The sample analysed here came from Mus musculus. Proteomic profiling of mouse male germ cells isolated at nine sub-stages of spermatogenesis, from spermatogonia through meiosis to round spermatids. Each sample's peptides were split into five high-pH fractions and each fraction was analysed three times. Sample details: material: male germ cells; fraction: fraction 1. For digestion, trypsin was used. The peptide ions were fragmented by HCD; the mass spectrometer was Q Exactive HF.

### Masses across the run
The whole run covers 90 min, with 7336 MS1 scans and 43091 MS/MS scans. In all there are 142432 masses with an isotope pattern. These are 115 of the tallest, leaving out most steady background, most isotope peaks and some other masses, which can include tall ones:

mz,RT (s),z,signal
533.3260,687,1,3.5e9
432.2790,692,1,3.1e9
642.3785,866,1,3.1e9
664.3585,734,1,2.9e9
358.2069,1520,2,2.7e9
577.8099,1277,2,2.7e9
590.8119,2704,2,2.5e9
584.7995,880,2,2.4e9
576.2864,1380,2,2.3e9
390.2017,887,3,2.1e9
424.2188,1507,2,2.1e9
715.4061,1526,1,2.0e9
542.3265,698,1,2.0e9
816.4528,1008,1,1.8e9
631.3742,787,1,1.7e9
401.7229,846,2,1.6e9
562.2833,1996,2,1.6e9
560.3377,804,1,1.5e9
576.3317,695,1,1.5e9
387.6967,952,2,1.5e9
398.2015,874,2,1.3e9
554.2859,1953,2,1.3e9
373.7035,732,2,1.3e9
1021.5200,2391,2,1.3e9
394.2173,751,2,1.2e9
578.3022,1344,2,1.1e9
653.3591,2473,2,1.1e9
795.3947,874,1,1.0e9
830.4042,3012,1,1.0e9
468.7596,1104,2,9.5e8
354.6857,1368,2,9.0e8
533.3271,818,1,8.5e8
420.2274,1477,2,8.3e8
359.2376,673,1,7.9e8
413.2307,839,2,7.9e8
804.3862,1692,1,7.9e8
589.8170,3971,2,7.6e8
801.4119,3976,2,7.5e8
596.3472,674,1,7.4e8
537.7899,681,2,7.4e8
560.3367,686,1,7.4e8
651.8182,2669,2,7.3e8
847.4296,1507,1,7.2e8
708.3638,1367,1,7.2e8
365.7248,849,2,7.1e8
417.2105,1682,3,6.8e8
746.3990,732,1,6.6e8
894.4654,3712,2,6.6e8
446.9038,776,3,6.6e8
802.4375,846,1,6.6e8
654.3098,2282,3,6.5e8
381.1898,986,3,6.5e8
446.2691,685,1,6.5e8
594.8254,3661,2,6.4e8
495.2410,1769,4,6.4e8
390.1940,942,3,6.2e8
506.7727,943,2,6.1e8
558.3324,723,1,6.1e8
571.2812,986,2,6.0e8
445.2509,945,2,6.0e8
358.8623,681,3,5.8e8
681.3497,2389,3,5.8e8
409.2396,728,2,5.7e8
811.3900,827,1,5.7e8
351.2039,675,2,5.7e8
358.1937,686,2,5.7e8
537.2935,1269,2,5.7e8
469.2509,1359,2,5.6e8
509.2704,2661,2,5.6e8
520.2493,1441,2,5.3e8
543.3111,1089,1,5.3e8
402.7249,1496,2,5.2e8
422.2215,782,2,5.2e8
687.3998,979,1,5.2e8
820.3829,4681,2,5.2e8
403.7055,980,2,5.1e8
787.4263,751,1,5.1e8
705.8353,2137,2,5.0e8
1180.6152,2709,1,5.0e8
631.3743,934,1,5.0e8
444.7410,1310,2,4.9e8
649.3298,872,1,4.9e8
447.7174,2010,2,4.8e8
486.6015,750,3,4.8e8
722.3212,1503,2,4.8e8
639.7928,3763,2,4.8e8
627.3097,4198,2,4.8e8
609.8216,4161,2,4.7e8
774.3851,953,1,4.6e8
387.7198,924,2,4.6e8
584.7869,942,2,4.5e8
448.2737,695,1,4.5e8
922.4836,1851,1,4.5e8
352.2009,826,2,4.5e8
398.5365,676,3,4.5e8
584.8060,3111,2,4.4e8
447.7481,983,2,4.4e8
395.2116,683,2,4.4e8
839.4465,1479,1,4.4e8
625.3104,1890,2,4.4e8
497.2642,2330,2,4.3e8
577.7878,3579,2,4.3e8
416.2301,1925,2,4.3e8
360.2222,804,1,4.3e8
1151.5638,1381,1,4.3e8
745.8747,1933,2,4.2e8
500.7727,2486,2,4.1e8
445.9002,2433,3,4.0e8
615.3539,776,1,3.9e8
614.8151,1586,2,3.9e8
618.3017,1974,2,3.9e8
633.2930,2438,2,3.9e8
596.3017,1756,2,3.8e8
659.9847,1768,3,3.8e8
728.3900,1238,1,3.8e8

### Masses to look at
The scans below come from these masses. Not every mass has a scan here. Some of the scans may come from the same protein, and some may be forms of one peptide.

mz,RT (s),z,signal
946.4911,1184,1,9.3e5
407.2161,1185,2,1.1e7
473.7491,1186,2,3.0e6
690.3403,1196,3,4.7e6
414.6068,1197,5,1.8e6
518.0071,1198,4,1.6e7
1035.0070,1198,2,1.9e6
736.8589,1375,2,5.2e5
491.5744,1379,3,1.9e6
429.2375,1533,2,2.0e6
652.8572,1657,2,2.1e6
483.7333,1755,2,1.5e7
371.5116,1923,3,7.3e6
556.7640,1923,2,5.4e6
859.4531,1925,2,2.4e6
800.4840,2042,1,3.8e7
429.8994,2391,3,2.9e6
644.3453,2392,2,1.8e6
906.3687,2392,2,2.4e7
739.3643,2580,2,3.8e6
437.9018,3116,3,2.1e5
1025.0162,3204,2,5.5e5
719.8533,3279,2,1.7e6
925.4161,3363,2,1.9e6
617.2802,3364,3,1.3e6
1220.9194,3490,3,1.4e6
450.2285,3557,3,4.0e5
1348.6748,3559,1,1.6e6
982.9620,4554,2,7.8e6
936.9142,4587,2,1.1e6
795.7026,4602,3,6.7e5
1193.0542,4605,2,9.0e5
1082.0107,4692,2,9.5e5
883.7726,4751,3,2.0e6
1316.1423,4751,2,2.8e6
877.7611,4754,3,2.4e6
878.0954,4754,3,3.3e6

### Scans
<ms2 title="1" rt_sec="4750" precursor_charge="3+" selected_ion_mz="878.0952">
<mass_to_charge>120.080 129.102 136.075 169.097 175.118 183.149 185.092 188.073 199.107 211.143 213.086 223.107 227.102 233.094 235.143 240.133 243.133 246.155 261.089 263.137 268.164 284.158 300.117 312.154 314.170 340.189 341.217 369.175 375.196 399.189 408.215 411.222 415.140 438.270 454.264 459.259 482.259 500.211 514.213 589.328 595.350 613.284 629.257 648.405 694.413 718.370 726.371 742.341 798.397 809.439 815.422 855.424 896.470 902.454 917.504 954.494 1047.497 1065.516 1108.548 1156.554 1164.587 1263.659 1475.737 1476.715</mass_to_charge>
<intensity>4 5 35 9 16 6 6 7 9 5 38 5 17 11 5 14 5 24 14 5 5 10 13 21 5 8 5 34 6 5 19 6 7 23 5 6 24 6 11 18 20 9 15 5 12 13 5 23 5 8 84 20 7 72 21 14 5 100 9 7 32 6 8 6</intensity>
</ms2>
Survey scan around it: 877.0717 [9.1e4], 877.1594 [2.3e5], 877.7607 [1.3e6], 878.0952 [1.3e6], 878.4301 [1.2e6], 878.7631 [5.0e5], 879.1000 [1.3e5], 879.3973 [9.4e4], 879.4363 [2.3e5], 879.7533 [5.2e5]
Matches:
* MEPAAEILVDSPDVVYSPETIEAR isolated at M+1	confident
Interpreted peaks: 175.12 -> y1 | 246.16 -> y2 | 375.20 -> y3 | 589.33 -> y5 | 718.37 -> y6 | 815.42 -> y7 | 408.22 -> y7 2+ | 902.45 -> y8 | 1065.52 -> y9 | 1164.59 -> y10 | 1263.66 -> y11 | 1475.74 -> y13 | 261.09 -> b2 | 500.21 -> b5 | 629.26 -> b6 | 742.34 -> b7 | 855.42 -> b8 | 954.49 -> b9 | 1156.55 -> b11 | 798.40 -> y7-NH3 | 1047.50 -> y9-H2O | 233.09 -> a2 | 169.10 -> internal-PA | 185.09 -> internal-SP | 199.11 -> internal-EP-CO | 213.09 -> internal-PD | 227.10 -> internal-EP | 235.14 -> internal-VY-CO | 240.13 -> internal-PAA | 243.13 -> internal-EI | 263.14 -> internal-VY | 300.12 -> internal-DSP | 312.15 -> internal-PDV | 314.17 -> internal-AEI | 369.18 -> internal-EPAA | 399.19 -> internal-VDSP | 411.22 -> internal-PDVV | 482.26 -> internal-PAAEI | 136.08 -> Y immonium

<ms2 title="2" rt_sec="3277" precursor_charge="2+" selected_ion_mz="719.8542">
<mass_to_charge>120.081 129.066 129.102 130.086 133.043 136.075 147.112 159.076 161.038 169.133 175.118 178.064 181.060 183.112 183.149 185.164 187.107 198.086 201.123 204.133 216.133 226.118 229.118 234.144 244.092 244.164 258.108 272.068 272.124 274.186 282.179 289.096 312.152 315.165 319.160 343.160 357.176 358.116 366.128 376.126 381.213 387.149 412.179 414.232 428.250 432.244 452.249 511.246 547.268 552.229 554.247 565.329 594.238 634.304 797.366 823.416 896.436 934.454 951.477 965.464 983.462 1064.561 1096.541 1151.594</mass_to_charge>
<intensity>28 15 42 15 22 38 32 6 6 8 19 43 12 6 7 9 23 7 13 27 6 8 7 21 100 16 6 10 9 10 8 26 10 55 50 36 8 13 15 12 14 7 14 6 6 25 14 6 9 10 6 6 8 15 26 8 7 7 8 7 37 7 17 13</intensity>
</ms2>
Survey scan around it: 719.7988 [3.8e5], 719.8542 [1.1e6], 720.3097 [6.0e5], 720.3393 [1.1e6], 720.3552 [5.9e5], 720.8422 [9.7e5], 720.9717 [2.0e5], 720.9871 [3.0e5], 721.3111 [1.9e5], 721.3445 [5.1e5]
Matches:
* AGDVISVYSDIN[+0.9840]GK	confident
Interpreted peaks: 147.11 -> y1 | 204.13 -> y2 | 319.16 -> y3 | 432.24 -> y4 | 547.27 -> y5 | 634.30 -> y6 | 797.37 -> y7 | 896.44 -> y8 | 983.46 -> y9 | 1096.54 -> y10 | 129.07 -> b2 | 244.09 -> b3 | 343.16 -> b4 | 129.10 -> y1-H2O | 130.09 -> y1-NH3 | 187.11 -> y2-NH3 | 414.23 -> y4-H2O | 965.46 -> y9-H2O | 315.17 -> a4 | 183.11 -> internal-IS-H2O | 201.12 -> internal-IS | 229.12 -> internal-DI | 272.12 -> internal-GDV | 366.13 -> internal-YSD | 136.08 -> Y immonium

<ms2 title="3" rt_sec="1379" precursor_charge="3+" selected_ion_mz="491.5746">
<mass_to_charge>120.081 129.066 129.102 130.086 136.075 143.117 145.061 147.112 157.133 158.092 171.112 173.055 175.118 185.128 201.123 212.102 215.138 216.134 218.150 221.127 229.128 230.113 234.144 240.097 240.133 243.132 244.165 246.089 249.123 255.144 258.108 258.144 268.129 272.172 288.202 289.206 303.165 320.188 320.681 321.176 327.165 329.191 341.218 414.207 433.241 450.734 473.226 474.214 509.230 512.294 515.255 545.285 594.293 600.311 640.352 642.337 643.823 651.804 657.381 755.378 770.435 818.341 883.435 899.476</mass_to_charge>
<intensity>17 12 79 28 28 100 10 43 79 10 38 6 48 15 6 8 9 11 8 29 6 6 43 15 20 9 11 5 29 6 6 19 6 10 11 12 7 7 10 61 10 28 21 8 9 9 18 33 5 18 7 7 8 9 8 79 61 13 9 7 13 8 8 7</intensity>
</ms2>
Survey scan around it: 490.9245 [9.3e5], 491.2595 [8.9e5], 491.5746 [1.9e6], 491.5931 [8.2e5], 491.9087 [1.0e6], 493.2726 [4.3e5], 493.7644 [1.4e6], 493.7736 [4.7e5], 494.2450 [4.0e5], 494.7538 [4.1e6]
Matches:
* GLDGSGSEKPLC[+57.0215]PR	confident
Interpreted peaks: 175.12 -> y1 | 272.17 -> y2 | 545.29 -> y4 | 642.34 -> y5 | 770.44 -> y6 | 899.48 -> y7 | 594.29 -> y11 2+ | 651.80 -> y12 2+ | 171.11 -> b2 | 158.09 -> y1-NH3 | 255.14 -> y2-NH3 | 268.13 -> b3-H2O | 143.12 -> a2 | 258.14 -> a3

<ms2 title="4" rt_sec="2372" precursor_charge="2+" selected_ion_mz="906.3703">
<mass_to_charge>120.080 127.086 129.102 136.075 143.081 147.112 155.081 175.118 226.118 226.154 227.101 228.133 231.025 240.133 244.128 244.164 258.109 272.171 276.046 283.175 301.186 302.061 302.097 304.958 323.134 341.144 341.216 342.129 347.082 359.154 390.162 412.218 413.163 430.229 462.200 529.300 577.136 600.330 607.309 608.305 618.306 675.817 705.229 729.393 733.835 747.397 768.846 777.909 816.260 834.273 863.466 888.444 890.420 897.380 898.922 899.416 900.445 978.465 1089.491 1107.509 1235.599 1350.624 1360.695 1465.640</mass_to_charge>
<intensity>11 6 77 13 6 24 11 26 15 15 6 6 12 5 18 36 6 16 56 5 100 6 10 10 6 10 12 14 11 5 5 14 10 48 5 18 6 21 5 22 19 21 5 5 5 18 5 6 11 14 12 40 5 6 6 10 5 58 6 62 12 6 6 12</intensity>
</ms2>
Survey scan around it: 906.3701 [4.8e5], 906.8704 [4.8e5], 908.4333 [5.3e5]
Matches: unidentified

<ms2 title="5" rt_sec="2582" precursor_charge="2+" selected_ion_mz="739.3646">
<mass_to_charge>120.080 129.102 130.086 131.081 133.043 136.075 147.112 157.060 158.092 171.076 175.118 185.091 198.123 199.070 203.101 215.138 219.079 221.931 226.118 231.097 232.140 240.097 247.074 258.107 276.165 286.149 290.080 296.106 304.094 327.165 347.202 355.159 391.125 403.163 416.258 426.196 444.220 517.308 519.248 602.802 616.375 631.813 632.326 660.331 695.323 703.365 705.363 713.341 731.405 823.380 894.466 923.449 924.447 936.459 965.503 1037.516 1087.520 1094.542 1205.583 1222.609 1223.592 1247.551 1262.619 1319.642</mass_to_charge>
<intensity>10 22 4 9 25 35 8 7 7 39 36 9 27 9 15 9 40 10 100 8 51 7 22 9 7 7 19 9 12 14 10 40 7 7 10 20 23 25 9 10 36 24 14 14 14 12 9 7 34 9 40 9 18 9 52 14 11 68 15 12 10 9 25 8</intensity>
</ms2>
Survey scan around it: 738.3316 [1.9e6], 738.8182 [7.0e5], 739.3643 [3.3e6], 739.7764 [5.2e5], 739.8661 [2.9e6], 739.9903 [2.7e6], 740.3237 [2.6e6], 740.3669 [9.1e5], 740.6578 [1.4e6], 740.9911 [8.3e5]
Matches:
* SAPQEAYDVTLQR	confident
Interpreted peaks: 175.12 -> y1 | 416.26 -> y3 | 517.31 -> y4 | 616.38 -> y5 | 731.41 -> y6 | 894.47 -> y7 | 965.50 -> y8 | 1094.54 -> y9 | 1222.61 -> y10 | 660.33 -> y11 2+ | 158.09 -> y1-NH3 | 286.15 -> y2-NH3 | 1205.58 -> y10-NH3 | 602.80 -> y10-H2O 2+ | 131.08 -> a2 | 355.16 -> internal-PQE | 426.20 -> internal-APQE | 136.08 -> Y immonium
Likely interfering peptide: TEC[+57.0215]YGYALGDATR [z=2] - 231.10 -> b2 | 276.17 -> y2 | 347.20 -> y3 | 391.13 -> b3 | 519.25 -> y5 | 923.45 -> y9

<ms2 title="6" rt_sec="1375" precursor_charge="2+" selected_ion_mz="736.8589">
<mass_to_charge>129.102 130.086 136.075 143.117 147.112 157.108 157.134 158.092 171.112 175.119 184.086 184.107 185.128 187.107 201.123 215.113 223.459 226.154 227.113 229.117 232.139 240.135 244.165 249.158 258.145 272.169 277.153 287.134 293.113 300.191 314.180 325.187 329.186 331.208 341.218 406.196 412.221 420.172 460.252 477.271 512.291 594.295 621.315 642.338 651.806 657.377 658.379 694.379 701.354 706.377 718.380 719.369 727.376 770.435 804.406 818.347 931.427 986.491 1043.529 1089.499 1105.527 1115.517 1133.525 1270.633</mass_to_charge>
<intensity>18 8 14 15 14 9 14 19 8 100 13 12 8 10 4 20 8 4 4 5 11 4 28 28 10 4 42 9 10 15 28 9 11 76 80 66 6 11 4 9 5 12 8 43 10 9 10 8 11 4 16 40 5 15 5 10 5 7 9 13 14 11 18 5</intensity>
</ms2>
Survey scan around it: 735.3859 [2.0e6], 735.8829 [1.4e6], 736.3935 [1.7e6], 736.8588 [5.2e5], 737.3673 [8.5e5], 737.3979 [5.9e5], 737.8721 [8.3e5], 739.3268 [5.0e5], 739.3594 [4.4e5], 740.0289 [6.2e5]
Same neutral mass as scan 3, in a different charge state and at about the same time. The peaks in common include scan 3's b2, y1, y2, y5, y6, y11 2+ and y12 2+.
Matches:
* GLDGSGSEKPLC[+57.0215]PR	confident
Interpreted peaks: 175.12 -> y1 | 272.17 -> y2 | 642.34 -> y5 | 770.44 -> y6 | 986.49 -> y8 | 1043.53 -> y9 | 594.30 -> y11 2+ | 651.81 -> y12 2+ | 171.11 -> b2 | 157.11 -> y1-H2O | 158.09 -> y1-NH3 | 143.12 -> a2 | 258.15 -> a3
Likely interfering peptide: RQEMESGITTPPK [z=2] - 147.11 -> y1 | 244.17 -> y2 | 341.22 -> y3 | 818.35 -> b7 | 931.43 -> b8 | 1133.53 -> b10

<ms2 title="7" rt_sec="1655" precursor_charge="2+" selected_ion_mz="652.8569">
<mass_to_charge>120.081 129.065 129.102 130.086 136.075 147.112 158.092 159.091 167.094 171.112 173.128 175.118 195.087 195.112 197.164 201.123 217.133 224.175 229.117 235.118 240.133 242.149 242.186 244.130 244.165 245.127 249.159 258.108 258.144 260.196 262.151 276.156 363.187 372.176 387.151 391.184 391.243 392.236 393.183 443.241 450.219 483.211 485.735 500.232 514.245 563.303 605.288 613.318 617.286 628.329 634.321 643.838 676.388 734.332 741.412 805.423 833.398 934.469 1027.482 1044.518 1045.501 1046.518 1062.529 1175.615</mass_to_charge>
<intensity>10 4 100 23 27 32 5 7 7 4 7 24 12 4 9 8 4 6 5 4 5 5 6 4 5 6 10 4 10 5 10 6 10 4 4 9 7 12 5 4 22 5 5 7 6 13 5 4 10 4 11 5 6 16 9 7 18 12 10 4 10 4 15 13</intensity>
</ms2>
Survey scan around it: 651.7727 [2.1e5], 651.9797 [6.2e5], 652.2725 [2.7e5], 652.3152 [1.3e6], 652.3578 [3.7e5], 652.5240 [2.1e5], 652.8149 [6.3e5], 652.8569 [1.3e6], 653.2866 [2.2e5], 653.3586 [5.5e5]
Matches:
* KLQEEIISSEK isolated at M+1	confident
Interpreted peaks: 147.11 -> y1 | 276.16 -> y2 | 363.19 -> y3 | 450.22 -> y4 | 563.30 -> y5 | 676.39 -> y6 | 805.42 -> y7 | 934.47 -> y8 | 1062.53 -> y9 | 1175.62 -> y10 | 242.19 -> b2 | 628.33 -> b5 | 741.41 -> b6 | 129.10 -> y1-H2O | 130.09 -> y1-NH3 | 258.14 -> y2-H2O | 1044.52 -> y9-H2O | 1045.50 -> y9-NH3 | 224.18 -> b2-H2O | 643.84 -> parent-NH3 2+ | 372.18 -> internal-EEI | 387.15 -> internal-QEE | 500.23 -> internal-LQEE

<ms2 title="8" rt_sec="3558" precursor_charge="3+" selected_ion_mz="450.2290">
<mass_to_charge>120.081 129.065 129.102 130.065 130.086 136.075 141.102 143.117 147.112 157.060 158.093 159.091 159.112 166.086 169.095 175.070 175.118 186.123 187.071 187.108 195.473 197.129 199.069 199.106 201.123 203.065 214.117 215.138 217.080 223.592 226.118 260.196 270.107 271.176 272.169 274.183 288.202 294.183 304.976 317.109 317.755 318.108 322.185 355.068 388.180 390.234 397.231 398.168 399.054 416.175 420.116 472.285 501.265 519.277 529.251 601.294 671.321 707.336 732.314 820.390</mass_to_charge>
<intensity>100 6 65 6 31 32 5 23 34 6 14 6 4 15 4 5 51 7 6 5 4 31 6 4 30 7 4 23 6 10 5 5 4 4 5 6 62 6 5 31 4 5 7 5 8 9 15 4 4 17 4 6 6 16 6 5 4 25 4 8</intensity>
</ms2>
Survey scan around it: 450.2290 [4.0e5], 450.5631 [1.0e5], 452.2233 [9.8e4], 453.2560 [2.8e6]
Matches:
* SDNVLLGMEGSVK	confident
Interpreted peaks: 147.11 -> y1 | 390.23 -> y4 | 519.28 -> y5 | 707.34 -> y7 | 203.07 -> b2 | 317.11 -> b3 | 416.18 -> b4 | 129.10 -> y1-H2O | 130.09 -> y1-NH3 | 187.11 -> y4-NH3 2+ | 501.27 -> y5-H2O | 398.17 -> b4-H2O | 175.07 -> a2 | 388.18 -> a4

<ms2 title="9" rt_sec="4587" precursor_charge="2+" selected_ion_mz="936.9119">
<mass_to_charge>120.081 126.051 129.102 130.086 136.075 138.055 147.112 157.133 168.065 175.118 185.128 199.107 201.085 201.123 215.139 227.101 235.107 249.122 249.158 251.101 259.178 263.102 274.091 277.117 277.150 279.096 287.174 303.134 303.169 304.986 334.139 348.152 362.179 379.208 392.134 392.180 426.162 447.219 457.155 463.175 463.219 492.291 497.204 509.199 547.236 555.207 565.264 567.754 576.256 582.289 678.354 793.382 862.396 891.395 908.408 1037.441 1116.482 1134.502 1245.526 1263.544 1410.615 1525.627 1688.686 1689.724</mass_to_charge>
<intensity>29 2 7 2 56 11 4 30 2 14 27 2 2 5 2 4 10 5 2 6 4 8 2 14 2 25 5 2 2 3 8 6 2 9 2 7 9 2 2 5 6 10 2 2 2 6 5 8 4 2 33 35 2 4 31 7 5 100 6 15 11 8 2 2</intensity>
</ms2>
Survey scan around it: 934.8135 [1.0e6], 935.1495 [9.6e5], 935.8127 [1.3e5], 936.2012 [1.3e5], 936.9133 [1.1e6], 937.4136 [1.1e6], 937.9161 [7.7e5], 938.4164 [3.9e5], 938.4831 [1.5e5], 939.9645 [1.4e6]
Matches:
* ALYDFEPEN[+0.9840]DGELGFR	confident
Interpreted peaks: 175.12 -> y1 | 379.21 -> y3 | 492.29 -> y4 | 678.35 -> y6 | 793.38 -> y7 | 908.41 -> y8 | 1037.44 -> y9 | 1134.50 -> y10 | 567.75 -> y10 2+ | 1263.54 -> y11 | 1410.62 -> y12 | 1525.63 -> y13 | 185.13 -> b2 | 463.22 -> b4 | 362.18 -> y3-NH3 | 1116.48 -> y10-H2O | 1245.53 -> y11-H2O | 157.13 -> a2 | 199.11 -> internal-EP-CO | 227.10 -> internal-EP | 235.11 -> internal-DF-CO | 249.12 -> internal-FE-CO | 251.10 -> internal-YD-CO | 263.10 -> internal-DF | 277.12 -> internal-FE | 279.10 -> internal-YD | 392.18 -> internal-LYD | 426.16 -> internal-YDF | 447.22 -> internal-ELGF | 457.16 -> internal-PEN[+0.9840]D | 555.21 -> internal-YDFE | 120.08 -> F immonium | 136.08 -> Y immonium

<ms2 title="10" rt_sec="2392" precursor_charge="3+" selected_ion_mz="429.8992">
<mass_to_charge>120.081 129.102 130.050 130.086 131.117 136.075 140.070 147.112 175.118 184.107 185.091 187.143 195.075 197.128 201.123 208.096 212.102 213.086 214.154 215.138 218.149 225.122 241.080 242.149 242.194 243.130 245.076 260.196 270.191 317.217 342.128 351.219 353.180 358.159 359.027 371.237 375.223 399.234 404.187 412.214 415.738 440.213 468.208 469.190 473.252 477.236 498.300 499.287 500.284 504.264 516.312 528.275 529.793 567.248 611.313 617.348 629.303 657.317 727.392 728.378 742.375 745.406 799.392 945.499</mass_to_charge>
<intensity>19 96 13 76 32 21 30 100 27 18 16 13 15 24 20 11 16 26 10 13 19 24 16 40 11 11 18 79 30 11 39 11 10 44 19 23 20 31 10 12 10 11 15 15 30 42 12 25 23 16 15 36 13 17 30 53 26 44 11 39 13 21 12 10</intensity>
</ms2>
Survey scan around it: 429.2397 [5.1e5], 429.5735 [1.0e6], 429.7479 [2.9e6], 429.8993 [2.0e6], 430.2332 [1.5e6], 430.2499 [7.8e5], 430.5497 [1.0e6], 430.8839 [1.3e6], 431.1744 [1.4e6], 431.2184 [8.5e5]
Matches:
* QTLDELRDVAK	confident
Interpreted peaks: 147.11 -> y1 | 218.15 -> y2 | 317.22 -> y3 | 351.22 -> y6 2+ | 415.74 -> y7 2+ | 945.50 -> y8 | 473.25 -> y8 2+ | 529.79 -> y9 2+ | 129.10 -> y1-H2O | 130.09 -> y1-NH3 | 201.12 -> y2-NH3 | 212.10 -> b2-H2O | 213.09 -> b2-NH3 | 440.21 -> b4-H2O | 477.24 -> b8-H2O 2+ | 358.16 -> internal-LDE
Likely interfering peptide: RLEEELQQLK [z=3] - 260.20 -> y2 | 270.19 -> b2 | 399.23 -> b3 | 516.31 -> y4 | 528.28 -> b4 | 657.32 -> b5

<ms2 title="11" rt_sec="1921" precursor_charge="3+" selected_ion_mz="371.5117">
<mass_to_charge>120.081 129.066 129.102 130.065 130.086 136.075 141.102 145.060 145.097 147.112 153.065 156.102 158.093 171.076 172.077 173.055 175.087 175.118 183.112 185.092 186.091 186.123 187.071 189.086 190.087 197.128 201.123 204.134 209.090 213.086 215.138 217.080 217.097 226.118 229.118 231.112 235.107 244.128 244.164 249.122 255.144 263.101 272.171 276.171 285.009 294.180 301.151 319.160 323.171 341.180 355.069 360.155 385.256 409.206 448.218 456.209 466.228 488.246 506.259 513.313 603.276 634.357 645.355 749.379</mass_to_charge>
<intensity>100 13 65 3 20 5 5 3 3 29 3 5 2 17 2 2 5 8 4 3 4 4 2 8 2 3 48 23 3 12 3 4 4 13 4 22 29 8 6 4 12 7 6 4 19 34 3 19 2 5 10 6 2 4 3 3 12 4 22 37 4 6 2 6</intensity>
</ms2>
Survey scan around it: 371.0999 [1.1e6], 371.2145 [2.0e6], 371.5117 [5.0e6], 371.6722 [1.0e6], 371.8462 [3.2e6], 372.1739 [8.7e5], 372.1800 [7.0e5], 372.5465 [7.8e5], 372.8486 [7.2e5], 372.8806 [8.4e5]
Matches:
* TDFDKPDFK	confident
Interpreted peaks: 147.11 -> y1 | 294.18 -> y2 | 409.21 -> y3 | 506.26 -> y4 | 634.36 -> y5 | 749.38 -> y6 | 217.08 -> b2 | 129.10 -> y1-H2O | 130.09 -> y1-NH3 | 276.17 -> y2-H2O | 488.25 -> y4-H2O | 189.09 -> a2 | 341.18 -> internal-DKP | 360.16 -> internal-PDF | 456.21 -> internal-DKPD | 120.08 -> F immonium

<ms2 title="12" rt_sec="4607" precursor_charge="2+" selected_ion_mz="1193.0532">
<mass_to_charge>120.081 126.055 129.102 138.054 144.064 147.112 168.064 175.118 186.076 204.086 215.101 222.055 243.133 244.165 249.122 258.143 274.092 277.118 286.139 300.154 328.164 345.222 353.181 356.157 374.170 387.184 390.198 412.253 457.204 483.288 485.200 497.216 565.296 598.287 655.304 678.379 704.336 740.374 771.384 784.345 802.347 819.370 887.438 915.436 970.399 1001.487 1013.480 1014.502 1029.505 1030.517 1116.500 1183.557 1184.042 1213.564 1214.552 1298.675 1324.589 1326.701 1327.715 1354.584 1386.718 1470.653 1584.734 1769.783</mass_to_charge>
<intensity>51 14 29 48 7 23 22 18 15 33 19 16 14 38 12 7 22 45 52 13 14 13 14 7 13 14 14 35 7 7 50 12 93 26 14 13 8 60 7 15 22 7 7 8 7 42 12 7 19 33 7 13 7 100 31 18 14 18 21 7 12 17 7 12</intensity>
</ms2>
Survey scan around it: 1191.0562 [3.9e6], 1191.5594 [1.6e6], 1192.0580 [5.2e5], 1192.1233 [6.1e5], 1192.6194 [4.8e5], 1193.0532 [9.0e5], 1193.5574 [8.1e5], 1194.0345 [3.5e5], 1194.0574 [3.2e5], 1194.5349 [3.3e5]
Matches:
* EPFELGELEQPN[+0.9840]GGFPC[+57.0215]APAPK	confident
Interpreted peaks: 147.11 -> y1 | 244.17 -> y2 | 412.25 -> y4 | 483.29 -> y5 | 740.37 -> y7 | 887.44 -> y8 | 1001.49 -> y10 | 1116.50 -> y11 | 1213.56 -> y12 | 1470.65 -> y14 | 1769.78 -> y17 | 374.17 -> b3 | 802.35 -> b7 | 915.44 -> b8 | 129.10 -> y1-H2O | 1324.59 -> y13-NH3 | 356.16 -> b3-H2O | 485.20 -> b4-H2O | 598.29 -> b5-H2O | 655.30 -> b6-H2O | 784.35 -> b7-H2O | 1184.04 -> parent-H2O 2+ | 243.13 -> internal-EL | 249.12 -> internal-FE-CO | 277.12 -> internal-FE | 300.15 -> internal-ELG | 390.20 -> internal-FEL | 497.22 -> internal-PC[+57.0215]APA | 120.08 -> F immonium

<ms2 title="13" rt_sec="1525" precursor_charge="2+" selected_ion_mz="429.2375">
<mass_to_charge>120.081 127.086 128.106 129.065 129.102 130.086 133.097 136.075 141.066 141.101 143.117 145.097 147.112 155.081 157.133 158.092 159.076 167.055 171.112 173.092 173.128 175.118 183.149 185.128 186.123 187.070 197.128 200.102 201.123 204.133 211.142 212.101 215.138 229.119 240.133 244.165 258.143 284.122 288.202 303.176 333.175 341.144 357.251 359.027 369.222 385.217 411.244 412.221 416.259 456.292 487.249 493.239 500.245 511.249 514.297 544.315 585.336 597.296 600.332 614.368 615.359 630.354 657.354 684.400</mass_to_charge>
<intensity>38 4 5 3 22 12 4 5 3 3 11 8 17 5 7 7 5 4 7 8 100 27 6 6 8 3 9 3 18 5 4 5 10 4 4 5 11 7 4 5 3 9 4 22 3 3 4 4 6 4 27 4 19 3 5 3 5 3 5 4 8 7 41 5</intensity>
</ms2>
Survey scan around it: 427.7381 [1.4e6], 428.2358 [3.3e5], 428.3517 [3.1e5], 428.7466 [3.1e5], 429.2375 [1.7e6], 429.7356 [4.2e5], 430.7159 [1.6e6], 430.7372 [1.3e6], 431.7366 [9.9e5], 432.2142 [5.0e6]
Matches:
* SLGLGPGEK	confident
Interpreted peaks: 147.11 -> y1 | 333.18 -> y3 | 487.25 -> y5 | 600.33 -> y6 | 657.35 -> y7 | 201.12 -> b2 | 258.14 -> b3 | 129.10 -> y1-H2O | 130.09 -> y1-NH3 | 412.22 -> y4-H2O | 240.13 -> b3-H2O | 173.13 -> a2 | 212.10 -> internal-GPG | 284.12 -> internal-PGE | 341.14 -> internal-GPGE

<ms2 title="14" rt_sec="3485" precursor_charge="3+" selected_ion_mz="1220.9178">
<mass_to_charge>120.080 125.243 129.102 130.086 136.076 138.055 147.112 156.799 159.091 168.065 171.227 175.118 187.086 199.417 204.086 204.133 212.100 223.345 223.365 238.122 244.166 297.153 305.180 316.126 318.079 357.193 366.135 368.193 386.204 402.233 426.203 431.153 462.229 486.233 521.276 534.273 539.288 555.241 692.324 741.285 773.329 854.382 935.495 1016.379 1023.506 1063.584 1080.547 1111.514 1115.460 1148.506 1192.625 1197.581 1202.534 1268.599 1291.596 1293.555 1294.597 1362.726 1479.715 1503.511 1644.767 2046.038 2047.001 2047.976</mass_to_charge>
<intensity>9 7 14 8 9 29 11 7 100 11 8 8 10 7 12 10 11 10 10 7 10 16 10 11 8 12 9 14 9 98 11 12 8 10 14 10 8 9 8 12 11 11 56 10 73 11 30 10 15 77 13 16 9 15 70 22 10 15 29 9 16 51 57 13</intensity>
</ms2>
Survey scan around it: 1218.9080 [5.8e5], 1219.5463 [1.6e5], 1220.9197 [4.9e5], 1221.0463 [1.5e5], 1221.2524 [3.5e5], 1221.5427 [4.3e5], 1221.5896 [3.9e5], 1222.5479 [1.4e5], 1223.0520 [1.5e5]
Matches:
* VAWEDGDENVGQTVIPAQEEEGIEKPAEVHPTGK isolated at M+2	probable
Interpreted peaks: 147.11 -> y1 | 204.13 -> y2 | 305.18 -> y3 | 402.23 -> y4 | 539.29 -> y5 | 935.50 -> y9 | 1063.58 -> y10 | 1192.63 -> y11 | 1362.73 -> y13 | 1023.51 -> y19 2+ | 357.19 -> b3 | 486.23 -> b4 | 1016.38 -> b9 | 1115.46 -> b10 | 129.10 -> y1-H2O | 130.09 -> y1-NH3 | 521.28 -> y5-H2O | 297.15 -> internal-PAQ | 316.13 -> internal-WE | 386.20 -> internal-VGQT | 431.15 -> internal-WED | 555.24 -> internal-PAQEE | 159.09 -> W immonium

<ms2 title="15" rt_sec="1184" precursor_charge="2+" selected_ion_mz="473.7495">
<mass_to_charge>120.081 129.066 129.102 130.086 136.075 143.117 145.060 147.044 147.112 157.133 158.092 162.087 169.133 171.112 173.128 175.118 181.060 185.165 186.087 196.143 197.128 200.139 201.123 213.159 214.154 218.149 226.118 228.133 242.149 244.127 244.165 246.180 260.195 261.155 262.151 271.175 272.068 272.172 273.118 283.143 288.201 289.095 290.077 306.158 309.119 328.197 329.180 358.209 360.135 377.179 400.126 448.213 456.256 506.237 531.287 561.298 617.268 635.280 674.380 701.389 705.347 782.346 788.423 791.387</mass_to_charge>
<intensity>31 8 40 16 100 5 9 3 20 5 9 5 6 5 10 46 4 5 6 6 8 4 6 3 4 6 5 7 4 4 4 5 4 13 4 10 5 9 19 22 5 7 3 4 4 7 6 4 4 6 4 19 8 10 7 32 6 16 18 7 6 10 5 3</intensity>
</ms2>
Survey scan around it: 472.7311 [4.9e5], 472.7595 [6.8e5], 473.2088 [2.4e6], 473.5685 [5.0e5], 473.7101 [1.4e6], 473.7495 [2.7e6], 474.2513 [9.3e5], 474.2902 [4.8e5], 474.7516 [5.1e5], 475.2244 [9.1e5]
Matches:
* SGQILASDR	confident
Interpreted peaks: 175.12 -> y1 | 377.18 -> y3 | 448.21 -> y4 | 561.30 -> y5 | 674.38 -> y6 | 145.06 -> b2 | 273.12 -> b3 | 158.09 -> y1-NH3 | 329.18 -> y6-NH3 2+

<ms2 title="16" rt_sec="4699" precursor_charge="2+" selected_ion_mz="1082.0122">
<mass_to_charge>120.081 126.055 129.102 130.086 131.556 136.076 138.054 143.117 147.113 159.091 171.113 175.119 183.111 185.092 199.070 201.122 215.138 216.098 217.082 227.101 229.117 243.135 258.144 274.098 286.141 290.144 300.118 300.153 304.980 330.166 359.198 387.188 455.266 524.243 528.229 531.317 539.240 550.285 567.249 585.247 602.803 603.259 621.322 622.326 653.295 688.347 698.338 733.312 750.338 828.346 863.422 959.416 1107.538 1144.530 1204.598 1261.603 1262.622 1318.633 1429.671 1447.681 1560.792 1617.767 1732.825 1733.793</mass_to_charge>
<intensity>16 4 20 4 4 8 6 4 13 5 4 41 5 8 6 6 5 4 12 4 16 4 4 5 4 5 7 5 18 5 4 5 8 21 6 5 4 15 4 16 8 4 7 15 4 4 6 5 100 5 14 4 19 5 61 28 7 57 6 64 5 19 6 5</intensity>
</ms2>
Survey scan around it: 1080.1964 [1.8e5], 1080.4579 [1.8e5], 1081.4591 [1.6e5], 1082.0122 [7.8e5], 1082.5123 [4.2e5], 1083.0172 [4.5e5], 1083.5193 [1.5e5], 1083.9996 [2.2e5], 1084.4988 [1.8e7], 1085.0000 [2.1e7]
Matches:
* LDTTDGIEGGPPFLPESFDR	confident
Interpreted peaks: 175.12 -> y1 | 290.14 -> y2 | 524.24 -> y4 | 653.30 -> y5 | 750.34 -> y6 | 863.42 -> y7 | 1107.54 -> y9 | 1204.60 -> y10 | 602.80 -> y10 2+ | 1261.60 -> y11 | 1318.63 -> y12 | 1447.68 -> y13 | 1560.79 -> y14 | 1617.77 -> y15 | 1732.83 -> y16 | 229.12 -> b2 | 330.17 -> b3 | 603.26 -> b6 | 959.42 -> b10 | 733.31 -> y6-NH3 | 1429.67 -> y13-H2O | 528.23 -> b5-H2O | 585.25 -> b6-H2O | 698.34 -> b7-H2O | 201.12 -> a2 | 143.12 -> internal-GI-CO | 171.11 -> internal-GI | 199.07 -> internal-DT-H2O | 215.14 -> internal-IE-CO | 217.08 -> internal-DT | 227.10 -> internal-PE | 243.14 -> internal-IE | 286.14 -> internal-DGI | 300.15 -> internal-GIE | 387.19 -> internal-TDGI | 455.27 -> internal-PPFL | 120.08 -> F immonium

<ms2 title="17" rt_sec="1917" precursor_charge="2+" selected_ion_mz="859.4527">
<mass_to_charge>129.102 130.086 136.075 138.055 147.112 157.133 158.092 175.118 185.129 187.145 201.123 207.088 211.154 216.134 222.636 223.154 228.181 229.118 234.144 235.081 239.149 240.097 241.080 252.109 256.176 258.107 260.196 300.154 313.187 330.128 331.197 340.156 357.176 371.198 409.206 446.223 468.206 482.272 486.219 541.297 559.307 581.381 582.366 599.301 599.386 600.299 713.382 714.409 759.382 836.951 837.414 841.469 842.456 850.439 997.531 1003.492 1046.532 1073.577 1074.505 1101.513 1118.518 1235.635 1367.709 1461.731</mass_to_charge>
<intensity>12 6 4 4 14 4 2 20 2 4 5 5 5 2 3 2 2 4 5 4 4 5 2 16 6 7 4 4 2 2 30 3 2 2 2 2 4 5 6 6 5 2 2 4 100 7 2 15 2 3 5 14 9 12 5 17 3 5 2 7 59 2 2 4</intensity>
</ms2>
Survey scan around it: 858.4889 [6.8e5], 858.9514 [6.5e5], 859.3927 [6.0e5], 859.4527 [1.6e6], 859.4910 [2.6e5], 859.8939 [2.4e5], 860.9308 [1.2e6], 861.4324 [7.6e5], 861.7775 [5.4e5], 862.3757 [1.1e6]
Matches:
* RVPEHTPADDPTLLR isolated at M+1	probable
Interpreted peaks: 175.12 -> y1 | 599.39 -> y5 | 714.41 -> y6 | 997.53 -> y9 | 1235.64 -> y11 | 1461.73 -> y13 | 256.18 -> b2 | 482.27 -> b4 | 1003.49 -> b9 | 1118.52 -> b10 | 158.09 -> y1-NH3 | 581.38 -> y5-H2O | 239.15 -> b2-NH3 | 228.18 -> a2 | 850.44 -> parent-NH3 2+

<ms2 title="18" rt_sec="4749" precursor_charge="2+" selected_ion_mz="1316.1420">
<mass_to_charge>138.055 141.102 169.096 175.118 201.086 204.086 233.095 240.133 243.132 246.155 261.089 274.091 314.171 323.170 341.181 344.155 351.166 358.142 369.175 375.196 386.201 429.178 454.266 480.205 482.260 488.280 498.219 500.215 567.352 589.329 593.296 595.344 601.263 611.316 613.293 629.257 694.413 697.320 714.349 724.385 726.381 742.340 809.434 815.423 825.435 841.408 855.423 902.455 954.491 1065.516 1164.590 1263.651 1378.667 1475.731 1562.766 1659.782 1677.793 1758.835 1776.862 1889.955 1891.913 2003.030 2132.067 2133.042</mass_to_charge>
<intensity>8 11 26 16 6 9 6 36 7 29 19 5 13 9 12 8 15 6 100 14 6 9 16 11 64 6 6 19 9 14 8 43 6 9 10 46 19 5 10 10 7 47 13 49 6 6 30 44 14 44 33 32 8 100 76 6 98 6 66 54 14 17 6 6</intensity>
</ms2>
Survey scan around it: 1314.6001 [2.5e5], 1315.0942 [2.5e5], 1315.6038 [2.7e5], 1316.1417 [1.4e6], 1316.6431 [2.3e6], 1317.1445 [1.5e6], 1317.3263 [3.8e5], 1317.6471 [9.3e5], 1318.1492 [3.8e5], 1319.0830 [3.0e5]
Matches:
* MEPAAEILVDSPDVVYSPETIEAR	confident
Interpreted peaks: 175.12 -> y1 | 246.16 -> y2 | 375.20 -> y3 | 488.28 -> y4 | 589.33 -> y5 | 815.42 -> y7 | 902.46 -> y8 | 1065.52 -> y9 | 1164.59 -> y10 | 1263.65 -> y11 | 1378.67 -> y12 | 1475.73 -> y13 | 1562.77 -> y14 | 1677.79 -> y15 | 1776.86 -> y16 | 1889.96 -> y17 | 2003.03 -> y18 | 2132.07 -> y19 | 261.09 -> b2 | 358.14 -> b3 | 429.18 -> b4 | 500.22 -> b5 | 629.26 -> b6 | 742.34 -> b7 | 855.42 -> b8 | 954.49 -> b9 | 1659.78 -> y15-H2O | 1758.84 -> y16-H2O | 233.10 -> a2 | 601.26 -> a6 | 714.35 -> a7 | 141.10 -> internal-PA-CO | 169.10 -> internal-PA | 201.09 -> internal-AE | 240.13 -> internal-PAA | 243.13 -> internal-EI | 314.17 -> internal-AEI | 369.18 -> internal-EPAA | 482.26 -> internal-PAAEI | 595.34 -> internal-PAAEIL

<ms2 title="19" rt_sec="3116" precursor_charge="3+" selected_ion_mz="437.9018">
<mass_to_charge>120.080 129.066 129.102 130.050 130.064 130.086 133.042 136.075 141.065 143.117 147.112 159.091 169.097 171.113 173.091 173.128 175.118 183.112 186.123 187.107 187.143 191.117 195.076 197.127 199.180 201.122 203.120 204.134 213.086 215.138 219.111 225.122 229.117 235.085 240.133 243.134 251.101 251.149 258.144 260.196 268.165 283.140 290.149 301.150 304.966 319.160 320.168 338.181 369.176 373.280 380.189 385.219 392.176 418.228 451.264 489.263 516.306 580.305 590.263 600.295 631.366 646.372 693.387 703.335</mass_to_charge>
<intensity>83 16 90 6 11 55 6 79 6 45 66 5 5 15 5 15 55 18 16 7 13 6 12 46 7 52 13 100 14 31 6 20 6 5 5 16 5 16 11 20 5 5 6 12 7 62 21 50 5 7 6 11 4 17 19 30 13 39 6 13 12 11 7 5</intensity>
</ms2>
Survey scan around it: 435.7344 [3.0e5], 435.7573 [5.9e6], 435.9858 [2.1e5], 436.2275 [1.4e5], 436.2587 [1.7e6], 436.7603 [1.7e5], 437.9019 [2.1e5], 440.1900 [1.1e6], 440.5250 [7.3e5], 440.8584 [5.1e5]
Matches: no peptide assigned

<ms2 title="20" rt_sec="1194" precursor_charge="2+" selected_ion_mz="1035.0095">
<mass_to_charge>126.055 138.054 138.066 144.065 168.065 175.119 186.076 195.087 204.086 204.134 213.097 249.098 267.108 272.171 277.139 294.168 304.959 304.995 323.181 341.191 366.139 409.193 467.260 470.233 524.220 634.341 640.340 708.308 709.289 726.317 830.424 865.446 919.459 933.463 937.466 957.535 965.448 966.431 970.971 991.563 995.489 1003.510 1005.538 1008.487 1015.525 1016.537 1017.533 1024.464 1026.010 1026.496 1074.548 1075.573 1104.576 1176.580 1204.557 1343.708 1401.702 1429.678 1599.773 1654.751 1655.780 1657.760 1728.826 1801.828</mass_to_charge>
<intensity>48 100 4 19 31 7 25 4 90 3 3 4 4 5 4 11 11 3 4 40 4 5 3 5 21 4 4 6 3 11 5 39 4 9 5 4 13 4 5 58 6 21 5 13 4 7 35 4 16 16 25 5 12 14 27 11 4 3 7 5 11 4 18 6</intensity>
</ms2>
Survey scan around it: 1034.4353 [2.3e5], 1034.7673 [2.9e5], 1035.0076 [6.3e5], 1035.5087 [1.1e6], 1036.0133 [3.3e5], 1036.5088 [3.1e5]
Matches:
* HRDDTTPAAAPAPQGLEHGK	confident
Interpreted peaks: 204.13 -> y2 | 341.19 -> y3 | 470.23 -> y4 | 640.34 -> y6 | 865.45 -> y8 | 1104.58 -> y11 | 1343.71 -> y14 | 294.17 -> b2 | 409.19 -> b3 | 524.22 -> b4 | 726.32 -> b6 | 965.45 -> b9 | 1204.56 -> b12 | 1429.68 -> b14 | 1599.77 -> b16 | 1728.83 -> b17 | 933.46 -> b18 2+ | 323.18 -> y3-H2O | 919.46 -> y9-NH3 | 1015.53 -> y10-H2O | 277.14 -> b2-NH3 | 708.31 -> b6-H2O | 709.29 -> b6-NH3 | 1176.58 -> a12 | 1026.01 -> parent-H2O 2+ | 1026.50 -> parent-NH3 2+

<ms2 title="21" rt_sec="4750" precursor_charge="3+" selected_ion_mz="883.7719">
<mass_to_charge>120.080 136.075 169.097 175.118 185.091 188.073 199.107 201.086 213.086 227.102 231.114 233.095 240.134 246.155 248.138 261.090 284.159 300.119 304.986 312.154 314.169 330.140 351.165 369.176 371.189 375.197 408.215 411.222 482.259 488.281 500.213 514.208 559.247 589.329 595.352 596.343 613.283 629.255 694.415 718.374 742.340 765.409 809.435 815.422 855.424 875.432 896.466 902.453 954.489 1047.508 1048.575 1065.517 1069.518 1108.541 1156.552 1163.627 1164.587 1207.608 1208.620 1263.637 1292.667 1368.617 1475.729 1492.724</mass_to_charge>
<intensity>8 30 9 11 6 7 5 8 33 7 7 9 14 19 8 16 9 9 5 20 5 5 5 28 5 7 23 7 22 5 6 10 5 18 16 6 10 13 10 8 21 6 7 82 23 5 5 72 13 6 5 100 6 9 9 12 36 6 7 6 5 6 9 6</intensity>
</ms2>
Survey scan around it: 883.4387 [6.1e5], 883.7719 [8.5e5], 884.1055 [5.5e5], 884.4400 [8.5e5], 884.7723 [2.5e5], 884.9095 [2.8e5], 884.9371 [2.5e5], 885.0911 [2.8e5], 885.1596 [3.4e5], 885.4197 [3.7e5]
Matches:
* MEPAAEILVDSP[+15.9949]DVVYSPETIEAR isolated at M+2	probable
Interpreted peaks: 175.12 -> y1 | 246.16 -> y2 | 375.20 -> y3 | 488.28 -> y4 | 589.33 -> y5 | 718.37 -> y6 | 815.42 -> y7 | 408.22 -> y7 2+ | 902.45 -> y8 | 1065.52 -> y9 | 1164.59 -> y10 | 261.09 -> b2 | 500.21 -> b5 | 629.26 -> b6 | 742.34 -> b7 | 855.42 -> b8 | 954.49 -> b9 | 1069.52 -> b10 | 1156.55 -> b11 | 1047.51 -> y9-H2O | 233.10 -> a2 | 169.10 -> internal-PA | 185.09 -> internal-SP | 199.11 -> internal-EP-CO | 201.09 -> internal-AE | 227.10 -> internal-EP | 240.13 -> internal-PAA | 314.17 -> internal-AEI | 369.18 -> internal-EPAA | 482.26 -> internal-PAAEI | 136.08 -> Y immonium

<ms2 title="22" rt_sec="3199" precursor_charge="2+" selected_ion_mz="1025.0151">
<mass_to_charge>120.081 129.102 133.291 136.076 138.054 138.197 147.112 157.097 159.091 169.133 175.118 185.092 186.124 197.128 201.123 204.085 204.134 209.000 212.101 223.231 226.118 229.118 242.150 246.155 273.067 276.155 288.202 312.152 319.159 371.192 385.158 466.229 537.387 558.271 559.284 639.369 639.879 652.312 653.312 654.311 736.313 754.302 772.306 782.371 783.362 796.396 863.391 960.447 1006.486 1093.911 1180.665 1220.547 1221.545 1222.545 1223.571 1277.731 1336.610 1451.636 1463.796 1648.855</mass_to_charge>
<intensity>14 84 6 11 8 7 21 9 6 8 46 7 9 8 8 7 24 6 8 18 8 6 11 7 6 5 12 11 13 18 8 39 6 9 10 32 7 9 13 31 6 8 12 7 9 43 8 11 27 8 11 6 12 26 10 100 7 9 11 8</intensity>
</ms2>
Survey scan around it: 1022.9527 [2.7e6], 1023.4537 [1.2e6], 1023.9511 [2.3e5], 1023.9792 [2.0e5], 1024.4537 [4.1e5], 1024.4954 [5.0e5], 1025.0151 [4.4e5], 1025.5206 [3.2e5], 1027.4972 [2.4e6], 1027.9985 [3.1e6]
Matches: no reliable match

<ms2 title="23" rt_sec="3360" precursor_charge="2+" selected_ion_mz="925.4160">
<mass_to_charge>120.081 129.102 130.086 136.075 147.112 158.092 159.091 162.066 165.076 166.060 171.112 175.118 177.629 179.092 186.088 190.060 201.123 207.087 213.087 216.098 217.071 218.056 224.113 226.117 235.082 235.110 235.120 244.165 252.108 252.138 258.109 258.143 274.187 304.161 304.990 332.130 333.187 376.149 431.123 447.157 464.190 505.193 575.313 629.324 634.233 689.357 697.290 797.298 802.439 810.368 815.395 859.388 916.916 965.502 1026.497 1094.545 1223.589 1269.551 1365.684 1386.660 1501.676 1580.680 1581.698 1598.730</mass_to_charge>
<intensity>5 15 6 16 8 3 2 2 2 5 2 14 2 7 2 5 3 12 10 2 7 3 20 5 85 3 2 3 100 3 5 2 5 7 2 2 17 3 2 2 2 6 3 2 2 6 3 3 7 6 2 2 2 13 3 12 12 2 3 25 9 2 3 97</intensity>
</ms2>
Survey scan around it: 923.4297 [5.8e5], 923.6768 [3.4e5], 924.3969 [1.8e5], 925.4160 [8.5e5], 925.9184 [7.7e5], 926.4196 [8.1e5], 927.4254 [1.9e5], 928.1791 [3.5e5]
Matches:
* NHPDYEEYINLEGTR	confident
Interpreted peaks: 175.12 -> y1 | 333.19 -> y3 | 575.31 -> y5 | 689.36 -> y6 | 802.44 -> y7 | 965.50 -> y8 | 1094.55 -> y9 | 1223.59 -> y10 | 1386.66 -> y11 | 1501.68 -> y12 | 1598.73 -> y13 | 252.11 -> b2 | 464.19 -> b4 | 158.09 -> y1-NH3 | 1581.70 -> y13-NH3 | 859.39 -> y14-H2O 2+ | 235.08 -> b2-NH3 | 332.13 -> b3-NH3 | 447.16 -> b4-NH3 | 224.11 -> a2 | 213.09 -> internal-PD | 235.12 -> internal-HP | 376.15 -> internal-PDY | 505.19 -> internal-PDYE | 634.23 -> internal-PDYEE | 797.30 -> internal-PDYEEY | 136.08 -> Y immonium

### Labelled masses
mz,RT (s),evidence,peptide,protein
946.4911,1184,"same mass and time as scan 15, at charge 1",SGQILASDR,Magi3
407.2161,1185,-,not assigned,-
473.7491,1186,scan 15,SGQILASDR,Magi3
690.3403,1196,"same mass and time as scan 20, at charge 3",HRDDTTPAAAPAPQGLEHGK,Gfer
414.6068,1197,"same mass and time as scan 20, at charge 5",HRDDTTPAAAPAPQGLEHGK,Gfer
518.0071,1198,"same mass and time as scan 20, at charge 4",HRDDTTPAAAPAPQGLEHGK,Gfer
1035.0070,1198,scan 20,HRDDTTPAAAPAPQGLEHGK,Gfer
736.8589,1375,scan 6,GLDGSGSEKPLC[+57.0215]PR,Cecr2
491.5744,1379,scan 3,GLDGSGSEKPLC[+57.0215]PR,Cecr2
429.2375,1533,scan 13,SLGLGPGEK,Srbd1
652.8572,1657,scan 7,KLQEEIISSEK isolated at M+1,Cecr2
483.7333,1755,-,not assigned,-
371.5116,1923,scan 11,TDFDKPDFK,Srbd1
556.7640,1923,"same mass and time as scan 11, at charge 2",TDFDKPDFK,Srbd1
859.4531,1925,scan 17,RVPEHTPADDPTLLR isolated at M+1,Eif2b4
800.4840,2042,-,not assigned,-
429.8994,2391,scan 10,QTLDELRDVAK,Srbd1
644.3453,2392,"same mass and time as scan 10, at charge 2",QTLDELRDVAK,Srbd1
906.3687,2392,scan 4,not assigned,-
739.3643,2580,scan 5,SAPQEAYDVTLQR,Magi3
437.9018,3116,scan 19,not assigned,-
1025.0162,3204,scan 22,not assigned,-
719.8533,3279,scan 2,AGDVISVYSDIN[+0.9840]GK,Nsun6
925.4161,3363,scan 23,NHPDYEEYINLEGTR,Arhgap5
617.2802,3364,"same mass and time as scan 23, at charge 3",NHPDYEEYINLEGTR,Arhgap5
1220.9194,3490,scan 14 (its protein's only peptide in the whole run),VAWEDGDENVGQTVIPAQEEEGIEKPAEVHPTGK isolated at M+2,Ddrgk1 (rests on one peptide)
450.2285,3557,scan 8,SDNVLLGMEGSVK,Pak2
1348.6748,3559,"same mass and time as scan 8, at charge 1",SDNVLLGMEGSVK,Pak2
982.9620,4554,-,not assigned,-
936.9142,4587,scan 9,ALYDFEPEN[+0.9840]DGELGFR,Sh3gl1
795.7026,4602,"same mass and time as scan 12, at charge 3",EPFELGELEQPN[+0.9840]GGFPC[+57.0215]APAPK,Sh3gl1
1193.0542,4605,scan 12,EPFELGELEQPN[+0.9840]GGFPC[+57.0215]APAPK,Sh3gl1
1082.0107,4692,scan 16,LDTTDGIEGGPPFLPESFDR,Nsun6
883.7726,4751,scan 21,MEPAAEILVDSP[+15.9949]DVVYSPETIEAR isolated at M+2,Isyna1
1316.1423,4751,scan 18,MEPAAEILVDSPDVVYSPETIEAR,Isyna1
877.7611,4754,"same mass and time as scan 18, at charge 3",MEPAAEILVDSPDVVYSPETIEAR,Isyna1
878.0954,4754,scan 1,MEPAAEILVDSPDVVYSPETIEAR isolated at M+1,Isyna1

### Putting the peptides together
- Scans 2 and 16: 2 peptides of tRNA (cytosine(72)-C(5))-methyltransferase NSUN6 (Nsun6, Q7TS68). These scans cover residues 144-157 and 300-319 of its 476 residues.
- Scans 3, 6 and 7: 2 peptides of Chromatin remodeling regulator CECR2 (Cecr2, E9Q2Z1). These scans cover residues 209-219 and 1059-1072 of its 1453 residues.
- Scans 5 and 15: 2 peptides of Membrane-associated guanylate kinase, WW and PDZ domain-containing protein 3 (Magi3, Q9EQJ9). These scans cover residues 547-555 and 845-857 of its 1476 residues.
- Scans 9 and 12: 2 peptides of Endophilin-A2 (Sh3gl1, Q62419). These scans cover residues 261-282 and 313-328 of its 368 residues.
- Scans 10, 11 and 13: 3 peptides of S1 RNA-binding domain-containing protein 1 (Srbd1, Q497V5). These scans cover residues 261-271, 886-894 and 951-959 of its 982 residues.